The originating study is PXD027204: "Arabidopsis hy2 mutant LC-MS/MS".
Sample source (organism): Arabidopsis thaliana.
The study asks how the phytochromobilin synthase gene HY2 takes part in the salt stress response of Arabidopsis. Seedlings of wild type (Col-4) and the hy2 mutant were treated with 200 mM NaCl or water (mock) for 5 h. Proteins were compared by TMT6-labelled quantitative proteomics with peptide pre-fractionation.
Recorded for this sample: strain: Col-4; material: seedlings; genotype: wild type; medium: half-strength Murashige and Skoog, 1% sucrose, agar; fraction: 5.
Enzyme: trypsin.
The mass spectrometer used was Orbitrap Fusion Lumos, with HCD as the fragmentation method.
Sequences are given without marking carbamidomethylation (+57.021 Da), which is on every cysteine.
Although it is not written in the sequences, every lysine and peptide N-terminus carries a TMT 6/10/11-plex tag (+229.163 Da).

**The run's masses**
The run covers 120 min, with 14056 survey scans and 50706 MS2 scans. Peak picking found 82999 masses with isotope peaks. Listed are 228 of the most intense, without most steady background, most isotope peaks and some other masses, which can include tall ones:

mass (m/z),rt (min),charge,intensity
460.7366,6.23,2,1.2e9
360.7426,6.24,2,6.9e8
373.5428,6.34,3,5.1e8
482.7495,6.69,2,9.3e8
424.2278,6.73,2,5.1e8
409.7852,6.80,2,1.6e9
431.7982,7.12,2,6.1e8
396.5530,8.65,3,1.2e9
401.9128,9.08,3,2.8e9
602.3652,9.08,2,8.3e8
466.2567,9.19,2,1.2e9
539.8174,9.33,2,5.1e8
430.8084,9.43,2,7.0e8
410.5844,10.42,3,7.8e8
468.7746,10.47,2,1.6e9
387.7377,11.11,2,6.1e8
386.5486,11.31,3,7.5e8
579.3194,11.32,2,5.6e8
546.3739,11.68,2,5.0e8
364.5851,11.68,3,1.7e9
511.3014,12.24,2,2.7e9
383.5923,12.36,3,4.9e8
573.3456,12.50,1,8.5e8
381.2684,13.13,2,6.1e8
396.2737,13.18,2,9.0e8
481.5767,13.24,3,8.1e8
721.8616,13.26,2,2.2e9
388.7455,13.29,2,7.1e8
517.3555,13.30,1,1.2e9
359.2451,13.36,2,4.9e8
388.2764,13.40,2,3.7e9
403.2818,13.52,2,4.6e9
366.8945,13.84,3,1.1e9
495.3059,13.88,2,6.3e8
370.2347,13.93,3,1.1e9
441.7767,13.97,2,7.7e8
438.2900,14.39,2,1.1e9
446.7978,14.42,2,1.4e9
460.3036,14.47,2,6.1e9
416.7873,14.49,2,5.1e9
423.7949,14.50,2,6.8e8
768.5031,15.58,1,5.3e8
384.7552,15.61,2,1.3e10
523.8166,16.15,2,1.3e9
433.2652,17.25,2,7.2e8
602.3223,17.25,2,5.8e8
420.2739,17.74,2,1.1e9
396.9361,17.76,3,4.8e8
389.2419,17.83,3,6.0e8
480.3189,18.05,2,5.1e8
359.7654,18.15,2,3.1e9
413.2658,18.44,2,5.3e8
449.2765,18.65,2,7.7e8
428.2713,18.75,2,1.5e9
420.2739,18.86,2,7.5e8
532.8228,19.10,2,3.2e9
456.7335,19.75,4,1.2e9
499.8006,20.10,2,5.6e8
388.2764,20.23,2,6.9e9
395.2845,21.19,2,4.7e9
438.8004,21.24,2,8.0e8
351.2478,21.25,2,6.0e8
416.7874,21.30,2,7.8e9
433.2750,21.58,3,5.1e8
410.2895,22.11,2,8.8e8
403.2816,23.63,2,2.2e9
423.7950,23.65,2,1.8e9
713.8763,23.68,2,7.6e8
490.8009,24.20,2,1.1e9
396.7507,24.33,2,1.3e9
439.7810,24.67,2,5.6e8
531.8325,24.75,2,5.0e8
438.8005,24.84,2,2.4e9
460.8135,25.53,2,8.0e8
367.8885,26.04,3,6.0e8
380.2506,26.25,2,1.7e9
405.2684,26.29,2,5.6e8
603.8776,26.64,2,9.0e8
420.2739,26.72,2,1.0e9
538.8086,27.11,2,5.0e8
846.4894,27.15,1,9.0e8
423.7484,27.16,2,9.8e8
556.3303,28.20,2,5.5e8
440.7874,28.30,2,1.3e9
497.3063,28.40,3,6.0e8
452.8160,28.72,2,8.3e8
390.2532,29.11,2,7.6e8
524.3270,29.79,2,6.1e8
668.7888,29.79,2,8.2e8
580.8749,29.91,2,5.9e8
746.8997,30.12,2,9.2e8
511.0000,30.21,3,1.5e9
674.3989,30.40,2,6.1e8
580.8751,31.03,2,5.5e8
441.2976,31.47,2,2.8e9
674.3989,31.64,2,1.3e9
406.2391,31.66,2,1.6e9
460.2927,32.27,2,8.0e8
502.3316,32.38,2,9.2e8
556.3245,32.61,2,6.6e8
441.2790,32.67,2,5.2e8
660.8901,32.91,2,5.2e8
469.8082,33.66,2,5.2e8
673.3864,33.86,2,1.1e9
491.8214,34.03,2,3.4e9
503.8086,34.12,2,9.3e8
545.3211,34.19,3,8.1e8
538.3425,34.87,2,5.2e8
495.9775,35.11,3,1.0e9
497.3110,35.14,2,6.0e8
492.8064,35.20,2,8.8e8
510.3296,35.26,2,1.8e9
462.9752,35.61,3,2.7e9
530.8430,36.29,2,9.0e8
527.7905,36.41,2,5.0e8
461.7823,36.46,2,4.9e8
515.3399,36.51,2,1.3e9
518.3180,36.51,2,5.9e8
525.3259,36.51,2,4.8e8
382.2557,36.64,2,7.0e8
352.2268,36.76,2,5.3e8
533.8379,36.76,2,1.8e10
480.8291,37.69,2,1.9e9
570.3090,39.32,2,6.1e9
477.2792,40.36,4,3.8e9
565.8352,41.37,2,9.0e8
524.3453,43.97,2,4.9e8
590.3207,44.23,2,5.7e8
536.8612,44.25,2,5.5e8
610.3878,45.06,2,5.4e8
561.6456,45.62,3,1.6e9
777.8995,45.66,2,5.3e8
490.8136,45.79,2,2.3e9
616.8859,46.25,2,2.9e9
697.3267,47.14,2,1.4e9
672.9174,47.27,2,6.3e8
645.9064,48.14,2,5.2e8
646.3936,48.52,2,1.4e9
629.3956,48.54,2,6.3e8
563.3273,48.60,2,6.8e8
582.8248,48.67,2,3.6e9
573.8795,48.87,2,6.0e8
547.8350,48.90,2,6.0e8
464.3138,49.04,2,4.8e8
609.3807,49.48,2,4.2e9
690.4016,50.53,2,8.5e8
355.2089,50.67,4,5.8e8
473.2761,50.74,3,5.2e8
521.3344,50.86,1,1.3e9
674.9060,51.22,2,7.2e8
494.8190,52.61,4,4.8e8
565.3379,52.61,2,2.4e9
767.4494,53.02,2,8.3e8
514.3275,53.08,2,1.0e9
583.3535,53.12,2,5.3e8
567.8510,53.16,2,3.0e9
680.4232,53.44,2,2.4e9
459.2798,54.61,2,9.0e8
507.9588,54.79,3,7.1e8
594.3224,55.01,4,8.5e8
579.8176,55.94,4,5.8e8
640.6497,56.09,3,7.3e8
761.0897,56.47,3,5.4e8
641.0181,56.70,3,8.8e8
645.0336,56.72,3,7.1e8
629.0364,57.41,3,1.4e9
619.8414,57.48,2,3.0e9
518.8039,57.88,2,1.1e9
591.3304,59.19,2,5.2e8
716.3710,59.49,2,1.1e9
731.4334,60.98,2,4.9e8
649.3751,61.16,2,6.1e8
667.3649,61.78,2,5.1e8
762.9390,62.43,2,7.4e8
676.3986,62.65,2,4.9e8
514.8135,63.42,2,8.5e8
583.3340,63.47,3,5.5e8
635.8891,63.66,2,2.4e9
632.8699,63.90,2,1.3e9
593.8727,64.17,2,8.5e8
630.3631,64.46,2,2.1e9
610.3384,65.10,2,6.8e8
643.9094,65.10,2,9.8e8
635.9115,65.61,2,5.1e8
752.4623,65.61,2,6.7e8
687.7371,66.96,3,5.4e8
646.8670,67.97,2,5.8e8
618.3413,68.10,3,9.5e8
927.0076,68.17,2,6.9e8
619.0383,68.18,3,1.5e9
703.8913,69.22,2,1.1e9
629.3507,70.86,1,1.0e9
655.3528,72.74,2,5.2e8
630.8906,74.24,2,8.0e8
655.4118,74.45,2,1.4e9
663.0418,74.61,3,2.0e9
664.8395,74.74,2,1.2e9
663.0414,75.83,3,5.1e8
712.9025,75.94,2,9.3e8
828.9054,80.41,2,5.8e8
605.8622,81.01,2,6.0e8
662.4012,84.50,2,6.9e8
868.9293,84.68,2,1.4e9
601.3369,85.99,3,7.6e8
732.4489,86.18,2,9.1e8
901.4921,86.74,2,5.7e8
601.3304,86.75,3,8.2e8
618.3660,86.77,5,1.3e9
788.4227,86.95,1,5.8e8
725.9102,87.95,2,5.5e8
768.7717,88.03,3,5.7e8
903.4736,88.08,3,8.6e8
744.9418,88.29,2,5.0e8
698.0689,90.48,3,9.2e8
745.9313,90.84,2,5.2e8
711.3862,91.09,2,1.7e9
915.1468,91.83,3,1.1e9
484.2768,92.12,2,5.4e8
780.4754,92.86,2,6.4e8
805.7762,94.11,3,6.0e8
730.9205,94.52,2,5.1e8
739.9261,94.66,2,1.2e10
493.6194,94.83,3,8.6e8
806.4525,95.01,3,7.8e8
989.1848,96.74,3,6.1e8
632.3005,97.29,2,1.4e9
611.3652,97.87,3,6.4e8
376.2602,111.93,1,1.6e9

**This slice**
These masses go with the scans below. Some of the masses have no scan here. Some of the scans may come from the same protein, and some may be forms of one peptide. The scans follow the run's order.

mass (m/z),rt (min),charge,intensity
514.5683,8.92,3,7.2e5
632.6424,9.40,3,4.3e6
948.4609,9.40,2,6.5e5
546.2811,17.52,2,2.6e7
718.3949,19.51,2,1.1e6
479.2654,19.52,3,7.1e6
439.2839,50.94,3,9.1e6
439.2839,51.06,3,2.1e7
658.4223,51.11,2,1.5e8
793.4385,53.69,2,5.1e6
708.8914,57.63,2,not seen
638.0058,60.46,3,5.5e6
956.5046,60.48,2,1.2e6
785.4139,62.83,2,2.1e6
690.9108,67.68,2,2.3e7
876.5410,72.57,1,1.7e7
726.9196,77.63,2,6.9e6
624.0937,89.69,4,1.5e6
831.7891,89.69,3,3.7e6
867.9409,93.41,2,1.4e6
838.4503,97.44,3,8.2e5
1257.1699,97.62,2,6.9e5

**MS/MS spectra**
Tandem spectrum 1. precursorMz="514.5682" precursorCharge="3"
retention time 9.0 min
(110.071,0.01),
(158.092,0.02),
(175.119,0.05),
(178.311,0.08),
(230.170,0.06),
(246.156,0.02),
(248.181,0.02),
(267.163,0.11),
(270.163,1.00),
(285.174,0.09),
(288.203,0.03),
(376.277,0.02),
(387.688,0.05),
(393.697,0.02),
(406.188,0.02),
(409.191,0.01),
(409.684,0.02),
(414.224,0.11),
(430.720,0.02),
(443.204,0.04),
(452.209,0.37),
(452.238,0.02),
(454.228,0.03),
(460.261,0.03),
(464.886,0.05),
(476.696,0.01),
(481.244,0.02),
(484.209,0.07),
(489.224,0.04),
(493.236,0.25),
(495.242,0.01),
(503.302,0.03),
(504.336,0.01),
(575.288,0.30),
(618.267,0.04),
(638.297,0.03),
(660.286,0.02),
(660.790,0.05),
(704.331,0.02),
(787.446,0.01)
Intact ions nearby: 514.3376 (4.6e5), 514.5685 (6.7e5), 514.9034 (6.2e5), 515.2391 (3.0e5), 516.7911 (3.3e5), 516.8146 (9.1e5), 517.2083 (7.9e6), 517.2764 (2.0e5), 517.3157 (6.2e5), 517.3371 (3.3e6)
Sequence: TEDEREM[+15.9949]CAR
Chance of being right: 0.99
Fragment ions: 175.119 y1, 246.156 y2, 406.188 y3, 484.209 y7^2, 460.261 b2, 575.288 b3, 704.331 b4, 430.720 b5^2, 495.242 b6^2, 158.092 y1-NH3, 489.224 y4-CH4SO, 618.267 y5-CH4SO, 452.209 y7-CH4SO^2, 493.236 precursor-CH4SO^3, 230.170 tag ion

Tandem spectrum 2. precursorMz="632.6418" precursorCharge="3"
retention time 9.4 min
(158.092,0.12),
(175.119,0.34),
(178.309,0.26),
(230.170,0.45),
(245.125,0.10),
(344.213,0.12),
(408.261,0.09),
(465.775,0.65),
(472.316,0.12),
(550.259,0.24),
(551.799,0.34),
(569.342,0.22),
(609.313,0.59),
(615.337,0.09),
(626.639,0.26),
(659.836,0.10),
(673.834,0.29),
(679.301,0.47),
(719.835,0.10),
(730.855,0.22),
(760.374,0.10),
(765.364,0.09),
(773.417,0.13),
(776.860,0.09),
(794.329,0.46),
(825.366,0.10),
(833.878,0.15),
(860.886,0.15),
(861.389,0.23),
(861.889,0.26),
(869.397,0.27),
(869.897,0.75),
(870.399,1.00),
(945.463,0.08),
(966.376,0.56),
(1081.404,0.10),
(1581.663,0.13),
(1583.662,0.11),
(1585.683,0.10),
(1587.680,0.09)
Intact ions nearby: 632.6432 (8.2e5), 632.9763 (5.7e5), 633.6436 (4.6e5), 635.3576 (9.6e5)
Sequence: NNKDGDDENSSSR
Chance of being right: 0.99
Fragment ions: 175.119 y1, 550.259 y5, 679.301 y6, 794.329 y7, 966.376 y9, 1081.404 y10, 719.835 y11^2, 776.860 y12^2, 344.213 b1, 408.261 b3^2, 465.775 b4^2, 551.799 b6^2, 609.313 b7^2, 673.834 b8^2, 730.855 b9^2, 158.092 y1-NH3, 245.125 y2-NH3, 765.364 b10-H2O^2, 626.639 precursor-H2O^3, 230.170 tag ion

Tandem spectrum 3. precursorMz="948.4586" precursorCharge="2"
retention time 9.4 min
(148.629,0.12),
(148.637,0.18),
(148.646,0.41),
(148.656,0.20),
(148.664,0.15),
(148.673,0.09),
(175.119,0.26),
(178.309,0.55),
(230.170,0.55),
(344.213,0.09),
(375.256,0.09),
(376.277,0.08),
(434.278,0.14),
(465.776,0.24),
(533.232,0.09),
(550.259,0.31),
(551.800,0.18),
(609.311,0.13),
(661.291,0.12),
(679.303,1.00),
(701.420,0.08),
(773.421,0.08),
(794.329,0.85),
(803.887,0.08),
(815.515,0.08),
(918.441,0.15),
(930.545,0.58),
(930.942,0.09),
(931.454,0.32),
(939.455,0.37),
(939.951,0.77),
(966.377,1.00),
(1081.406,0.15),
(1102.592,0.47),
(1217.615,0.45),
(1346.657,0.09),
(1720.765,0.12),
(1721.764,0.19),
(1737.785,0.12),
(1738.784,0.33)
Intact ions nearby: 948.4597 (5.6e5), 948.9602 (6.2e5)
The same neutral mass as scan 2, at another charge and at about the same time. The peaks in common include that scan's b6^2, b7^2, y1, y5, y6, y7, y9 and y10.
Sequence: NNKDGDDENSSSR
Chance of being right: 0.99
Fragment ions: 175.119 y1, 550.259 y5, 679.303 y6, 794.329 y7, 966.377 y9, 1081.406 y10, 344.213 b1, 815.515 b3, 930.545 b4, 1102.592 b6, 551.800 b6^2, 1217.615 b7, 609.311 b7^2, 1346.657 b8, 533.232 y5-NH3, 661.291 y6-H2O, 939.455 precursor-H2O^2, 939.951 precursor-NH3^2, 230.170 tag ion

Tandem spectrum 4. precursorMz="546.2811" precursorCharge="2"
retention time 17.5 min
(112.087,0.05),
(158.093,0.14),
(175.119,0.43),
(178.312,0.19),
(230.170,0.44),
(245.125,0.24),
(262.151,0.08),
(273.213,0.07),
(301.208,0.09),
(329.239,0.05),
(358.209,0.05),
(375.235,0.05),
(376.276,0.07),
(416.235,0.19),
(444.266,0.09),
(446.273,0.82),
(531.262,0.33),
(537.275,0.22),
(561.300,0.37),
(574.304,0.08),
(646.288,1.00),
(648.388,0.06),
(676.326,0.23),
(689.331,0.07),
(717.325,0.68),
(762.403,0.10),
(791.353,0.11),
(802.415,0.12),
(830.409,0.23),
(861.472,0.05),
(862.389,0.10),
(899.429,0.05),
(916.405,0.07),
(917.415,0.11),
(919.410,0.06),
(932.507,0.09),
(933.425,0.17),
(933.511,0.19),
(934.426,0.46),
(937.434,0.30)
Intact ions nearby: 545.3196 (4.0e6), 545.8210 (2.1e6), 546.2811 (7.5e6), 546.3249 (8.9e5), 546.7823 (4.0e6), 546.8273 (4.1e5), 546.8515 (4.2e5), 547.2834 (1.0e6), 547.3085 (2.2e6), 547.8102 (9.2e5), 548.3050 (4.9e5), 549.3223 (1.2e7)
Sequence: ADDDALSR
Chance of being right: 0.99
Fragment ions: 175.119 y1, 262.151 y2, 375.235 y3, 446.273 y4, 561.300 y5, 676.326 y6, 791.353 y7, 301.208 b1, 416.235 b2, 531.262 b3, 646.288 b4, 717.325 b5, 830.409 b6, 158.093 y1-NH3, 245.125 y2-NH3, 358.209 y3-NH3, 899.429 b7-H2O, 273.213 a1, 689.331 a5, 802.415 a6, 537.275 precursor-H2O^2, 112.087 imm R-NH3, 230.170 tag ion

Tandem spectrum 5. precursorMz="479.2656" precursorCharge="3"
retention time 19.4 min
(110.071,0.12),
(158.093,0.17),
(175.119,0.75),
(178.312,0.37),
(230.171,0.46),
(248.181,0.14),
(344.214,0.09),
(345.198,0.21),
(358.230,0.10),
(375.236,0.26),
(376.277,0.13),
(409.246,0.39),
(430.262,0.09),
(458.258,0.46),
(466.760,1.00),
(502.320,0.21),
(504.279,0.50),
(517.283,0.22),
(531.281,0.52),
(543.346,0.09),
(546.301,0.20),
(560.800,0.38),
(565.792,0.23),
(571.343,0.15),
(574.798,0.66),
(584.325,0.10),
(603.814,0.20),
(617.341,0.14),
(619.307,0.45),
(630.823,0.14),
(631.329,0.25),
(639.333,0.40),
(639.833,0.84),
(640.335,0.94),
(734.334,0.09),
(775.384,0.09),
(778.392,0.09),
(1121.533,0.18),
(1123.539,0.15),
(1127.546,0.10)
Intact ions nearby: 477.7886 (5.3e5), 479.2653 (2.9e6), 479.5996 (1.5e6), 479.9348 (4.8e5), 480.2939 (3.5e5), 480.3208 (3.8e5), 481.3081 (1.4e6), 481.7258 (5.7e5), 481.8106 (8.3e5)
Sequence: DKDDESLR
Chance of being right: 0.99
Fragment ions: 175.119 y1, 375.236 y3, 504.279 y4, 619.307 y5, 734.334 y6, 546.301 y7^2, 345.198 b1, 409.246 b3^2, 466.760 b4^2, 531.281 b5^2, 574.798 b6^2, 158.093 y1-NH3, 565.792 b6-H2O^2, 230.171 tag ion

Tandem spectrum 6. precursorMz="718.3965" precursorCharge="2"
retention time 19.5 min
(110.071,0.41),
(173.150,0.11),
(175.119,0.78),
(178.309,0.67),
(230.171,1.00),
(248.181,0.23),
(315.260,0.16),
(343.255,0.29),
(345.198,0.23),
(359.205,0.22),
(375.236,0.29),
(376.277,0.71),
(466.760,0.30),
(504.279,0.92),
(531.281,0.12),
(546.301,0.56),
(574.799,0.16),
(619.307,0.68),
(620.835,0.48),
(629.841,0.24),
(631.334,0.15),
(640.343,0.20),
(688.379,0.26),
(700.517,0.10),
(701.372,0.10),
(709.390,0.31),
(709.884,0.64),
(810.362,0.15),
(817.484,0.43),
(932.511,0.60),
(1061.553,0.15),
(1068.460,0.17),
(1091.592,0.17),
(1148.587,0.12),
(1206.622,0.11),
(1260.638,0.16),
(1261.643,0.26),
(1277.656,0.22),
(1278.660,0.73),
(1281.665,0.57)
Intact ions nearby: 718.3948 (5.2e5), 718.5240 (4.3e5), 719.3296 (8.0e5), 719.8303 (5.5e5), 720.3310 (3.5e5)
The same neutral mass as scan 5, in a different charge state and at about the same time. Shared peaks include that scan's b4^2, b5^2, b6^2, y1, y3, y4, y5 and y7^2.
Sequence: DKDDESLR
Chance of being right: 0.99
Fragment ions: 175.119 y1, 375.236 y3, 504.279 y4, 619.307 y5, 1091.592 y7, 546.301 y7^2, 345.198 b1, 817.484 b3, 932.511 b4, 466.760 b4^2, 1061.553 b5, 531.281 b5^2, 1148.587 b6, 574.799 b6^2, 631.334 b7^2, 709.390 precursor-H2O^2, 709.884 precursor-NH3^2, 230.171 tag ion

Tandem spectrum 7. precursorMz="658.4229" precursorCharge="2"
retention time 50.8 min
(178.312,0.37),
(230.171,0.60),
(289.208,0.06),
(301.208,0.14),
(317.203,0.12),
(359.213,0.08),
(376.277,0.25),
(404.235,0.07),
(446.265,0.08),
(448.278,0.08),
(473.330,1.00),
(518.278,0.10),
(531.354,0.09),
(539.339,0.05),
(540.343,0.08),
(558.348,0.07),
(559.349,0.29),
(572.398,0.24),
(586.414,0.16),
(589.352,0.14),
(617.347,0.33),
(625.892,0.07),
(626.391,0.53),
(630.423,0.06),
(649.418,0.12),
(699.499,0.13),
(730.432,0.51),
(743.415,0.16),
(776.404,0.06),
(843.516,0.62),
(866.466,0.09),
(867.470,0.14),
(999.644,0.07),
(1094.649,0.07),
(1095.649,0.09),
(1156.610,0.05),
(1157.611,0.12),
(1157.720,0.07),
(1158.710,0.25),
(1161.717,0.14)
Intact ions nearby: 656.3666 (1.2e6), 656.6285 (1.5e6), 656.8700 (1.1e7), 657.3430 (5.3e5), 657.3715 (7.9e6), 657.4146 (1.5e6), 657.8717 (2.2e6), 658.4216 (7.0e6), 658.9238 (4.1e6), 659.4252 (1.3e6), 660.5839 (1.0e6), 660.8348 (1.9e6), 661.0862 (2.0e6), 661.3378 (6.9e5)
Sequence: SSGGVLLPK
Chance of being right: 0.99
Fragment ions: 376.277 y1, 473.330 y2, 586.414 y3, 699.499 y4, 999.644 y8, 317.203 b1, 404.235 b2, 518.278 b4, 617.347 b5, 730.432 b6, 843.516 b7, 289.208 a1, 589.352 a5, 649.418 precursor-H2O^2, 230.171 tag ion

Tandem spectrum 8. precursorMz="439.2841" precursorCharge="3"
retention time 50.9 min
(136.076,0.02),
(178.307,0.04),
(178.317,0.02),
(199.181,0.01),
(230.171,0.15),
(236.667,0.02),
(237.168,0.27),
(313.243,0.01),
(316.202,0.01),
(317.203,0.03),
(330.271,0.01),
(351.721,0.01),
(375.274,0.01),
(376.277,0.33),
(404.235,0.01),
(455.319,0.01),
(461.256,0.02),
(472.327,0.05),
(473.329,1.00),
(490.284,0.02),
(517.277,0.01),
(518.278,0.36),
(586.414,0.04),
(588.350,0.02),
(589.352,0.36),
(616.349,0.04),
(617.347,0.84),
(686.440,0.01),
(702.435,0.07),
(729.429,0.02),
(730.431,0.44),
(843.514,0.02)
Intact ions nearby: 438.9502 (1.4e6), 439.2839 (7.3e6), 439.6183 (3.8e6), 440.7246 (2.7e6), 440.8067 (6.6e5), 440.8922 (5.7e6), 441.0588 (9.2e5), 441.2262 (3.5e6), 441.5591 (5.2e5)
Same neutral mass as scan 7, at another charge and at about the same time. Recurring here: that scan's b2, b4, b5, b6, b7, y1, y2 and y3.
Sequence: SSGGVLLPK
Chance of being right: 0.99
Fragment ions: 376.277 y1, 473.329 y2, 237.168 y2^2, 586.414 y3, 317.203 b1, 404.235 b2, 461.256 b3, 518.278 b4, 617.347 b5, 730.431 b6, 843.514 b7, 455.319 y2-H2O, 490.284 a4, 589.352 a5, 702.435 a6, 230.171 tag ion

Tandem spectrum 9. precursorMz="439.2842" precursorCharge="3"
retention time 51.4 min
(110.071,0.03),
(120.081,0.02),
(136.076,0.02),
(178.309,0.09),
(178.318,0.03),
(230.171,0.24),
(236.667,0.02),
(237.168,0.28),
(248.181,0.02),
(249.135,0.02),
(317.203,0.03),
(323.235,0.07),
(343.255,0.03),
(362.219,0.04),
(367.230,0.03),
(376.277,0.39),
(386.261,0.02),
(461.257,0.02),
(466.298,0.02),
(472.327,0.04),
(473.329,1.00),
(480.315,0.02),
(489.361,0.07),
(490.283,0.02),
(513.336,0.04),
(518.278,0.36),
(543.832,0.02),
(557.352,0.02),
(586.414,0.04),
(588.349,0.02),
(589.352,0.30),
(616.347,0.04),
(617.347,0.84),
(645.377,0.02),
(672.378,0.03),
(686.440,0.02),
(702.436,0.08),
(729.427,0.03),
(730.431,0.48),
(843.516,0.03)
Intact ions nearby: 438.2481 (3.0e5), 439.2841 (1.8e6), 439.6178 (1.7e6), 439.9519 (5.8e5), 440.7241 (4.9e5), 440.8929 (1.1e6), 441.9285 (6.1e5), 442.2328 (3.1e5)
The same precursor as scan 8. The peaks in common include scan 8's b4, b5, b6, b7, y1, y2, y2^2 and y3.
Sequence: SSGGVLLPK
Chance of being right: 0.99
Fragment ions: 376.277 y1, 473.329 y2, 237.168 y2^2, 586.414 y3, 317.203 b1, 461.257 b3, 518.278 b4, 617.347 b5, 730.431 b6, 843.516 b7, 490.283 a4, 589.352 a5, 702.436 a6, 230.171 tag ion

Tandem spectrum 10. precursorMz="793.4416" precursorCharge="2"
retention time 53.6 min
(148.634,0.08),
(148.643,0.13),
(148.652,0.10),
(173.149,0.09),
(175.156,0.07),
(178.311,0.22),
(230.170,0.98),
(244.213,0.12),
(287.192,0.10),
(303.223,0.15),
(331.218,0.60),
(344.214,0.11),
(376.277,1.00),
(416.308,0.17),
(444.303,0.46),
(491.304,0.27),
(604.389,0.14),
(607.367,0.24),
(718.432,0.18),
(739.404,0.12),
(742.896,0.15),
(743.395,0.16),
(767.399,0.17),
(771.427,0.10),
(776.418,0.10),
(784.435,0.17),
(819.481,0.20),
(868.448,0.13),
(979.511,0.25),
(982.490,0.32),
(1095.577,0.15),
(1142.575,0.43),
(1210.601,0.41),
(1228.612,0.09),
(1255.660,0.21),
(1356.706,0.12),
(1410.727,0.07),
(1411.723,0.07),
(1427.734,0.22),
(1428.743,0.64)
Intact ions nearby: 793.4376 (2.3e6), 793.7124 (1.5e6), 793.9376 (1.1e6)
Sequence: TIYCTNIDK
Chance of being right: 0.99
Fragment ions: 376.277 y1, 491.304 y2, 604.389 y3, 718.432 y4, 819.481 y5, 979.511 y6, 1142.575 y7, 1255.660 y8, 331.218 b1, 444.303 b2, 607.367 b3, 767.399 b4, 868.448 b5, 982.490 b6, 1095.577 b7, 1210.601 b8, 303.223 a1, 416.308 a2, 739.404 a4, 784.435 precursor-H2O^2, 230.170 tag ion

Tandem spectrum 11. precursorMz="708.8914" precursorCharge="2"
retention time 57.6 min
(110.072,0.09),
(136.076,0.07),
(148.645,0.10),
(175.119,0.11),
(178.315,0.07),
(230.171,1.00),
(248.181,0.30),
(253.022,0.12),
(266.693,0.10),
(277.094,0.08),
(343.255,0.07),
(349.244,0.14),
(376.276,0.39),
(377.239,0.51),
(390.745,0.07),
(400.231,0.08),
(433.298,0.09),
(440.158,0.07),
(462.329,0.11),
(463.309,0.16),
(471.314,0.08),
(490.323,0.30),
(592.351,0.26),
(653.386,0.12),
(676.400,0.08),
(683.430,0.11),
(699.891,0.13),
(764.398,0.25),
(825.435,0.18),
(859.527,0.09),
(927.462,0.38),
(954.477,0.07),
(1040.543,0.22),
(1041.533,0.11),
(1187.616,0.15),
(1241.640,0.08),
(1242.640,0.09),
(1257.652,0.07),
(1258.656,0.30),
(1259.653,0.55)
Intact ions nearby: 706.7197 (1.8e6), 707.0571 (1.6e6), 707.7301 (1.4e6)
Sequence: FIYGDESK
Chance of being right: 0.99
Fragment ions: 376.276 y1, 463.309 y2, 592.351 y3, 764.398 y5, 927.462 y6, 1040.543 y7, 377.239 b1, 490.323 b2, 653.386 b3, 825.435 b5, 954.477 b6, 349.244 a1, 462.329 a2, 699.891 precursor-H2O^2, 136.076 imm Y, 230.171 tag ion

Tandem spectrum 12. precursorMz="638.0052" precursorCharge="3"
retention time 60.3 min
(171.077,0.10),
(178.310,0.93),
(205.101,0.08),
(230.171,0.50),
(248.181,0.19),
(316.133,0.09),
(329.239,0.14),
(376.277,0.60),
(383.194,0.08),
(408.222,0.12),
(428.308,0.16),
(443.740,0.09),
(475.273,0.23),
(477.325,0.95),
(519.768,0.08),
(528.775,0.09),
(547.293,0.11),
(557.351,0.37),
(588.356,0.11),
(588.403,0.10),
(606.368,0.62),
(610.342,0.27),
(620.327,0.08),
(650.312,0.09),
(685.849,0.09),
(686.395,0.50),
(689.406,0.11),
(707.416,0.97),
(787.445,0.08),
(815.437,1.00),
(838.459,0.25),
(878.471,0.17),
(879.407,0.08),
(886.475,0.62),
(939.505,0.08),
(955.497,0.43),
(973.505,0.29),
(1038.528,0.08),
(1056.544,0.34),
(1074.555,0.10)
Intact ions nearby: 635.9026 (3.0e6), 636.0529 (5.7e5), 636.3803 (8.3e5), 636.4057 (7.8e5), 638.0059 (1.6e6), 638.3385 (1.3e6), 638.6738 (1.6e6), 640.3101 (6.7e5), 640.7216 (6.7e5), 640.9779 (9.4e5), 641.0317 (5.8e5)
Sequence: VVEEEASTMTETK
Chance of being right: 0.99
Fragment ions: 376.277 y1, 477.325 y2, 606.368 y3, 707.416 y4, 838.459 y5, 939.505 y6, 329.239 b1, 428.308 b2, 557.351 b3, 686.395 b4, 815.437 b5, 886.475 b6, 973.505 b7, 1074.555 b8, 588.356 y3-H2O, 689.406 y4-H2O, 955.497 b7-H2O, 1056.544 b8-H2O, 787.445 a5, 230.171 tag ion

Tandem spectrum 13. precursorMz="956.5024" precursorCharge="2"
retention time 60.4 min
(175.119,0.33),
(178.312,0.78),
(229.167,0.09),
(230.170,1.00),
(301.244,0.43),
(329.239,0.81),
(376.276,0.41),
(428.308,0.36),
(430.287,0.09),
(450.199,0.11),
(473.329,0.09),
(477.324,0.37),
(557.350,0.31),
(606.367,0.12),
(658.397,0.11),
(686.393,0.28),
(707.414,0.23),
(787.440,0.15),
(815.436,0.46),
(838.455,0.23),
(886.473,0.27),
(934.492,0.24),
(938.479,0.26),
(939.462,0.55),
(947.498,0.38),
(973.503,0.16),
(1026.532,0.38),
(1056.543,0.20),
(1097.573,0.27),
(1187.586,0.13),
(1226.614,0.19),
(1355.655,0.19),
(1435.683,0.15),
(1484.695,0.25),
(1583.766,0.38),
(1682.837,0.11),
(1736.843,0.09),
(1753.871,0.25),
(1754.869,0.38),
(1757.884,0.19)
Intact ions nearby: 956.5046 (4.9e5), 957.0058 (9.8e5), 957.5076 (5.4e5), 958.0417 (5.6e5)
Same neutral mass as scan 12, in a different charge state and at about the same time. Recurring here: scan 12's b5, b6, b7, y1, y2, y3, y4 and y5.
Sequence: VVEEEASTMTETK
Chance of being right: 0.99
Fragment ions: 376.276 y1, 477.324 y2, 606.367 y3, 707.414 y4, 838.455 y5, 1026.532 y7, 1097.573 y8, 1226.614 y9, 1355.655 y10, 1484.695 y11, 1583.766 y12, 329.239 b1, 428.308 b2, 557.350 b3, 686.393 b4, 815.436 b5, 886.473 b6, 973.503 b7, 1435.683 b11, 1056.543 b8-H2O, 1187.586 b9-H2O, 301.244 a1, 658.397 a4, 787.440 a5, 947.498 precursor-H2O^2, 230.170 tag ion

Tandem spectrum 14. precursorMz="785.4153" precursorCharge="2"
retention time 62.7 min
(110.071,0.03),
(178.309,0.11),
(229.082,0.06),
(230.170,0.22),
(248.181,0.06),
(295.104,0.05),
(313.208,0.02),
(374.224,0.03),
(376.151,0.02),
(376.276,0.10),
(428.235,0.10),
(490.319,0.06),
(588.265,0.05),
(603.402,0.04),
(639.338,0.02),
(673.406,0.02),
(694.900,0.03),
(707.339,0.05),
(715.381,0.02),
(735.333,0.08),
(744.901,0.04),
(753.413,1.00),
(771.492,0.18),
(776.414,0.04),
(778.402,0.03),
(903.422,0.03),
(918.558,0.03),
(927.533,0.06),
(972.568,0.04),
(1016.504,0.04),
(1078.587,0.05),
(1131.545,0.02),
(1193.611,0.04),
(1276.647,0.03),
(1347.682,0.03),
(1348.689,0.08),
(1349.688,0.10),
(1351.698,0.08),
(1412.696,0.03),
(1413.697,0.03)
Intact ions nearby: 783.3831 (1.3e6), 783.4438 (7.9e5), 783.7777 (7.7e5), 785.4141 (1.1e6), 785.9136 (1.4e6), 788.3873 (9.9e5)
Sequence: M[+15.9949]DCFPALNK
Chance of being right: 0.99
Fragment ions: 376.276 y1, 490.319 y2, 603.402 y3, 771.492 y5, 918.558 y6, 1078.587 y7, 1193.611 y8, 428.235 b2-CH4SO, 588.265 b3-CH4SO, 735.333 b4-CH4SO, 903.422 b6-CH4SO, 1016.504 b7-CH4SO, 753.413 precursor-CH4SO^2, 776.414 precursor-H2O^2, 230.170 tag ion

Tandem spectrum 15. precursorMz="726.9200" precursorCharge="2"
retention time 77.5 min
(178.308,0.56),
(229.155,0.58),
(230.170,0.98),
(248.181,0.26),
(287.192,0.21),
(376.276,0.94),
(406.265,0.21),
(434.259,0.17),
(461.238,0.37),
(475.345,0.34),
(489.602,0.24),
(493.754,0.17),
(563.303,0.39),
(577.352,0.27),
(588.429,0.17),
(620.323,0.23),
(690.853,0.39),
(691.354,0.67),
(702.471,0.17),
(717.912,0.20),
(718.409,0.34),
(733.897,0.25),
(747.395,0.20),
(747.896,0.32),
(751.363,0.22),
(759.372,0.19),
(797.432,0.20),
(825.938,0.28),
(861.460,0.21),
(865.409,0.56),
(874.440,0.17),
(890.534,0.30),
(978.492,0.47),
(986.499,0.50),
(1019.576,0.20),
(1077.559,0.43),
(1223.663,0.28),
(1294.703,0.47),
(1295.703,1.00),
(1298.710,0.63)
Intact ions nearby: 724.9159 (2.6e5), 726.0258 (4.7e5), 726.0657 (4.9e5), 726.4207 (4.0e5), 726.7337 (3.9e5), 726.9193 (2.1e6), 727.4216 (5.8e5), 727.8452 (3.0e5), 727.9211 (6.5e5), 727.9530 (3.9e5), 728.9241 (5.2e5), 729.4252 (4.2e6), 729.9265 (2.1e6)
Sequence: GFEGMNLVK
Chance of being right: 0.99
Fragment ions: 376.276 y1, 475.345 y2, 588.429 y3, 702.471 y4, 890.534 y6, 1019.576 y7, 287.192 b1, 434.259 b2, 563.303 b3, 620.323 b4, 751.363 b5, 865.409 b6, 978.492 b7, 1077.559 b8, 406.265 a2, 717.912 precursor-H2O^2, 718.409 precursor-NH3^2, 230.170 tag ion

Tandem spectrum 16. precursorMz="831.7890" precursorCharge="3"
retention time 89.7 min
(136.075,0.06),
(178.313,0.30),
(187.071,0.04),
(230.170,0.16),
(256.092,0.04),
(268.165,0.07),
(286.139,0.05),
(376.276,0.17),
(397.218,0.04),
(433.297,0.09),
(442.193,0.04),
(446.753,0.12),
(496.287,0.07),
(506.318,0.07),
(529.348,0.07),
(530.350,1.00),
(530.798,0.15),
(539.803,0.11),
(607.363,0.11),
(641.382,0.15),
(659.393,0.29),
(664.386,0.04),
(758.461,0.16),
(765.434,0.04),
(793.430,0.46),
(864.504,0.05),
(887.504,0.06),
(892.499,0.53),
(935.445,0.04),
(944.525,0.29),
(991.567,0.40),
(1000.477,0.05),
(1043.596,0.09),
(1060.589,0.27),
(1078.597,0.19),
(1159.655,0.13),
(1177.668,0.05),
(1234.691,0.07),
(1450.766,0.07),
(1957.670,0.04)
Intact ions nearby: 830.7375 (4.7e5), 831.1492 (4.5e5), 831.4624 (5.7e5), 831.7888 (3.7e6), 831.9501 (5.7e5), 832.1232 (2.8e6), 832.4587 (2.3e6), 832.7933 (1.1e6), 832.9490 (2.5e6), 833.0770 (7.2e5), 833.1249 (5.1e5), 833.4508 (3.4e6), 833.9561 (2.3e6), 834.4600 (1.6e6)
Sequence: YLTGEVVSVGSEVGEVEPGK
Chance of being right: 0.99
Fragment ions: 376.276 y1, 433.297 y2, 530.350 y3, 659.393 y4, 758.461 y5, 887.504 y6, 944.525 y7, 1043.596 y8, 506.318 b2, 607.363 b3, 664.386 b4, 793.430 b5, 892.499 b6, 991.567 b7, 1078.597 b8, 1177.668 b9, 1234.691 b10, 1450.766 b12, 641.382 y4-H2O, 1060.589 b8-H2O, 1159.655 b9-H2O, 765.434 a5, 864.504 a6, 187.071 int GE, 286.139 int GEV, 136.075 imm Y, 230.170 tag ion

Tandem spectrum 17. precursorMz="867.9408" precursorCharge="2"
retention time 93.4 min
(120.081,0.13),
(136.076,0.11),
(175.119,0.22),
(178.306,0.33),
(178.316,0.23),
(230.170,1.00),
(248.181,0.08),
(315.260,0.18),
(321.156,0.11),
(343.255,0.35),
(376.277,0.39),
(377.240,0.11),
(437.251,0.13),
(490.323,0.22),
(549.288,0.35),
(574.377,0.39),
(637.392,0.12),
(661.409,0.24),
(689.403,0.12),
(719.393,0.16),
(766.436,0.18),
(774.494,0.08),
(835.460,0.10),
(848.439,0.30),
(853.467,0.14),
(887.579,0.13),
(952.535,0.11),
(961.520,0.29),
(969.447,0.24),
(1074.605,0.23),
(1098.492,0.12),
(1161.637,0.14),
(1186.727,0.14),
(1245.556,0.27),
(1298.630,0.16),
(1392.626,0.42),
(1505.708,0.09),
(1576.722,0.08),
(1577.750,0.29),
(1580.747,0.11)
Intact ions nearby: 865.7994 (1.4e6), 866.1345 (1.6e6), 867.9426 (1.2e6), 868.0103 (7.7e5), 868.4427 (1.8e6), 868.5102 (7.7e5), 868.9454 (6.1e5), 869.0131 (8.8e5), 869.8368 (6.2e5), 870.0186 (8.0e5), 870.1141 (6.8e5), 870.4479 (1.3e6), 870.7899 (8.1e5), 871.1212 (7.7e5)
Sequence: LFFESVCGEVYR
Chance of being right: 0.99
Fragment ions: 175.119 y1, 437.251 y3, 969.447 y8, 1098.492 y9, 1245.556 y10, 1392.626 y11, 343.255 b1, 490.323 b2, 637.392 b3, 766.436 b4, 853.467 b5, 952.535 b6, 1298.630 b9, 321.156 y2-NH3, 835.460 b5-H2O, 315.260 a1, 120.081 imm F, 136.076 imm Y, 230.170 tag ion
Probably mixed in: FGDGLELLSPTK (2+, m/z 868.01): 376.277 y1, 549.288 b3, 574.377 y3, 661.409 y4, 719.393 b5, 774.494 y5, 848.439 b6, 887.579 y6, 961.520 b7, 1074.605 b8, 1161.637 b9, 1186.727 y9

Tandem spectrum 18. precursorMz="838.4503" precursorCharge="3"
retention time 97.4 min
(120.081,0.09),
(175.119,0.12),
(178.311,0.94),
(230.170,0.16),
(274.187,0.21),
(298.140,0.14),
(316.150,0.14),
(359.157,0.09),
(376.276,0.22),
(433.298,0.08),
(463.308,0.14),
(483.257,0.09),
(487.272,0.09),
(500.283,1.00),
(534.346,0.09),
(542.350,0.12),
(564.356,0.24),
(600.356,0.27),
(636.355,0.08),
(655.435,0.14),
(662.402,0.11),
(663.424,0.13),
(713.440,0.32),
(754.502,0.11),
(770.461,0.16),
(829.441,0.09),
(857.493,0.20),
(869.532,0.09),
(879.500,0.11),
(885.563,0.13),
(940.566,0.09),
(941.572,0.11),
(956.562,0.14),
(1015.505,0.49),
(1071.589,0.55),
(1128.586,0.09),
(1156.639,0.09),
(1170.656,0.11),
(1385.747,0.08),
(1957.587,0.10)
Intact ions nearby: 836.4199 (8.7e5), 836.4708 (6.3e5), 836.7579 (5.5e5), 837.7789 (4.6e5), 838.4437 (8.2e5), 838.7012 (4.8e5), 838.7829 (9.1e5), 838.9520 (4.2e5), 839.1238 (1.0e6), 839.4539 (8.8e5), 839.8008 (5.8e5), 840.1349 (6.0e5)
Sequence: EQLLGSVDVTNIGETLDPEVR
Chance of being right: 0.99
Fragment ions: 175.119 y1, 274.187 y2, 500.283 y4, 829.441 y7, 1015.505 y9, 1128.586 y10, 487.272 b2, 600.356 b3, 713.440 b4, 770.461 b5, 857.493 b6, 956.562 b7, 1071.589 b8, 1170.656 b9, 1385.747 b11, 483.257 y4-NH3, 298.140 int DVT-H2O, 316.150 int DVT, 359.157 int GSVD, 230.170 tag ion

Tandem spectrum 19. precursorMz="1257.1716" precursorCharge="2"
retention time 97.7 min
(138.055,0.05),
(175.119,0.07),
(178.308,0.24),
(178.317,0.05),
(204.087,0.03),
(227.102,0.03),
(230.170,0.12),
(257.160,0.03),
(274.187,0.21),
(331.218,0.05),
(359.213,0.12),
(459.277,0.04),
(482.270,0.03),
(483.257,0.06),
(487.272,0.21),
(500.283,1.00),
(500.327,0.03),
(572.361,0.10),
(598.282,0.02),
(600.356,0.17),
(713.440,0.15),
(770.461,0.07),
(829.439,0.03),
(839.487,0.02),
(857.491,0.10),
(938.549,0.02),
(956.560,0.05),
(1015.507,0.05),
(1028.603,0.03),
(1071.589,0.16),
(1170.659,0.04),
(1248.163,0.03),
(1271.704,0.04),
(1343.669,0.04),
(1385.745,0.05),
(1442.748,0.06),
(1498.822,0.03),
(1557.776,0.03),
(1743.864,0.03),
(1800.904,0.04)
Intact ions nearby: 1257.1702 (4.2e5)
Same neutral mass as scan 18, in a different charge state and at about the same time. The peaks in common include scan 18's b8, b9, b11, y1, y2, y4, y7 and y9.
Sequence: EQLLGSVDVTNIGETLDPEVR
Chance of being right: 0.99
Fragment ions: 175.119 y1, 274.187 y2, 500.283 y4, 829.439 y7, 1015.507 y9, 1343.669 y12, 1442.748 y13, 1557.776 y14, 1743.864 y16, 1800.904 y17, 359.213 b1, 487.272 b2, 600.356 b3, 713.440 b4, 770.461 b5, 857.491 b6, 956.560 b7, 1071.589 b8, 1170.659 b9, 1271.704 b10, 1385.745 b11, 1498.822 b12, 257.160 y2-NH3, 482.270 y4-H2O, 483.257 y4-NH3, 598.282 y5-NH3, 839.487 b6-H2O, 938.549 b7-H2O, 331.218 a1, 459.277 a2, 572.361 a3, 1248.163 precursor-H2O^2, 227.102 int PE, 230.170 tag ion

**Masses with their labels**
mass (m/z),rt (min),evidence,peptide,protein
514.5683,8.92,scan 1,TEDEREM[+15.9949]CAR,CID12 (or a close relative)
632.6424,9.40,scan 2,NNKDGDDENSSSR,GDI1
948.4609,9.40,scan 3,NNKDGDDENSSSR,GDI1
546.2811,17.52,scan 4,ADDDALSR,GDI1
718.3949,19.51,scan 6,DKDDESLR,GDI1
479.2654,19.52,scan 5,DKDDESLR,GDI1
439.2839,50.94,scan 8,SSGGVLLPK,CPN10-1 (or a close relative)
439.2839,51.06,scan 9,SSGGVLLPK,CPN10-1 (or a close relative)
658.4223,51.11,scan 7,SSGGVLLPK,CPN10-1 (or a close relative)
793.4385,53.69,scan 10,TIYCTNIDK,CID12 (or a close relative)
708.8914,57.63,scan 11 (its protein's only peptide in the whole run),FIYGDESK,SD129 (rests on one peptide)
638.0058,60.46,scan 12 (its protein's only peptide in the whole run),VVEEEASTMTETK,ISA3 (rests on one peptide)
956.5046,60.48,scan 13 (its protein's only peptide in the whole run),VVEEEASTMTETK,ISA3 (rests on one peptide)
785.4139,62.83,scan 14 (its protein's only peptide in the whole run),M[+15.9949]DCFPALNK,SEC13A (rests on one peptide)
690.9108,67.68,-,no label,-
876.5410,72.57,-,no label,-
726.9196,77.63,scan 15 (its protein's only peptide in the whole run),GFEGMNLVK,BOLA1 (rests on one peptide)
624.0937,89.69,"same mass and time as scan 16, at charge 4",YLTGEVVSVGSEVGEVEPGK,CPN10-1
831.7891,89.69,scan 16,YLTGEVVSVGSEVGEVEPGK,CPN10-1
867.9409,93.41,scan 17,LFFESVCGEVYR,CID12
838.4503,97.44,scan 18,EQLLGSVDVTNIGETLDPEVR,GDI1
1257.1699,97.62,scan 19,EQLLGSVDVTNIGETLDPEVR,GDI1

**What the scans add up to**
- Scans 1, 10 and 17: 3 peptides of Polyadenylate-binding protein-interacting protein 12 (CID12, Q9S7N9). These scans cover residues 238-256 and 265-276 of its 336 residues. 2 of the peptides could also come from a close relative.
- Scans 2, 3, 4, 5, 6, 18 and 19: 4 peptides of Rho GDP-dissociation inhibitor 1 (GDI1, Q9SFC6). These scans cover residues 20-32, 35-42, 77-84 and 88-108 of its 240 residues.
- Scans 7, 8, 9 and 16: 2 peptides of 10 kDa chaperonin 1, chloroplastic (CPN10-1, Q9M1C2). These scans cover residues 69-77 and 85-104 of its 138 residues. 1 of the peptides could also come from a close relative.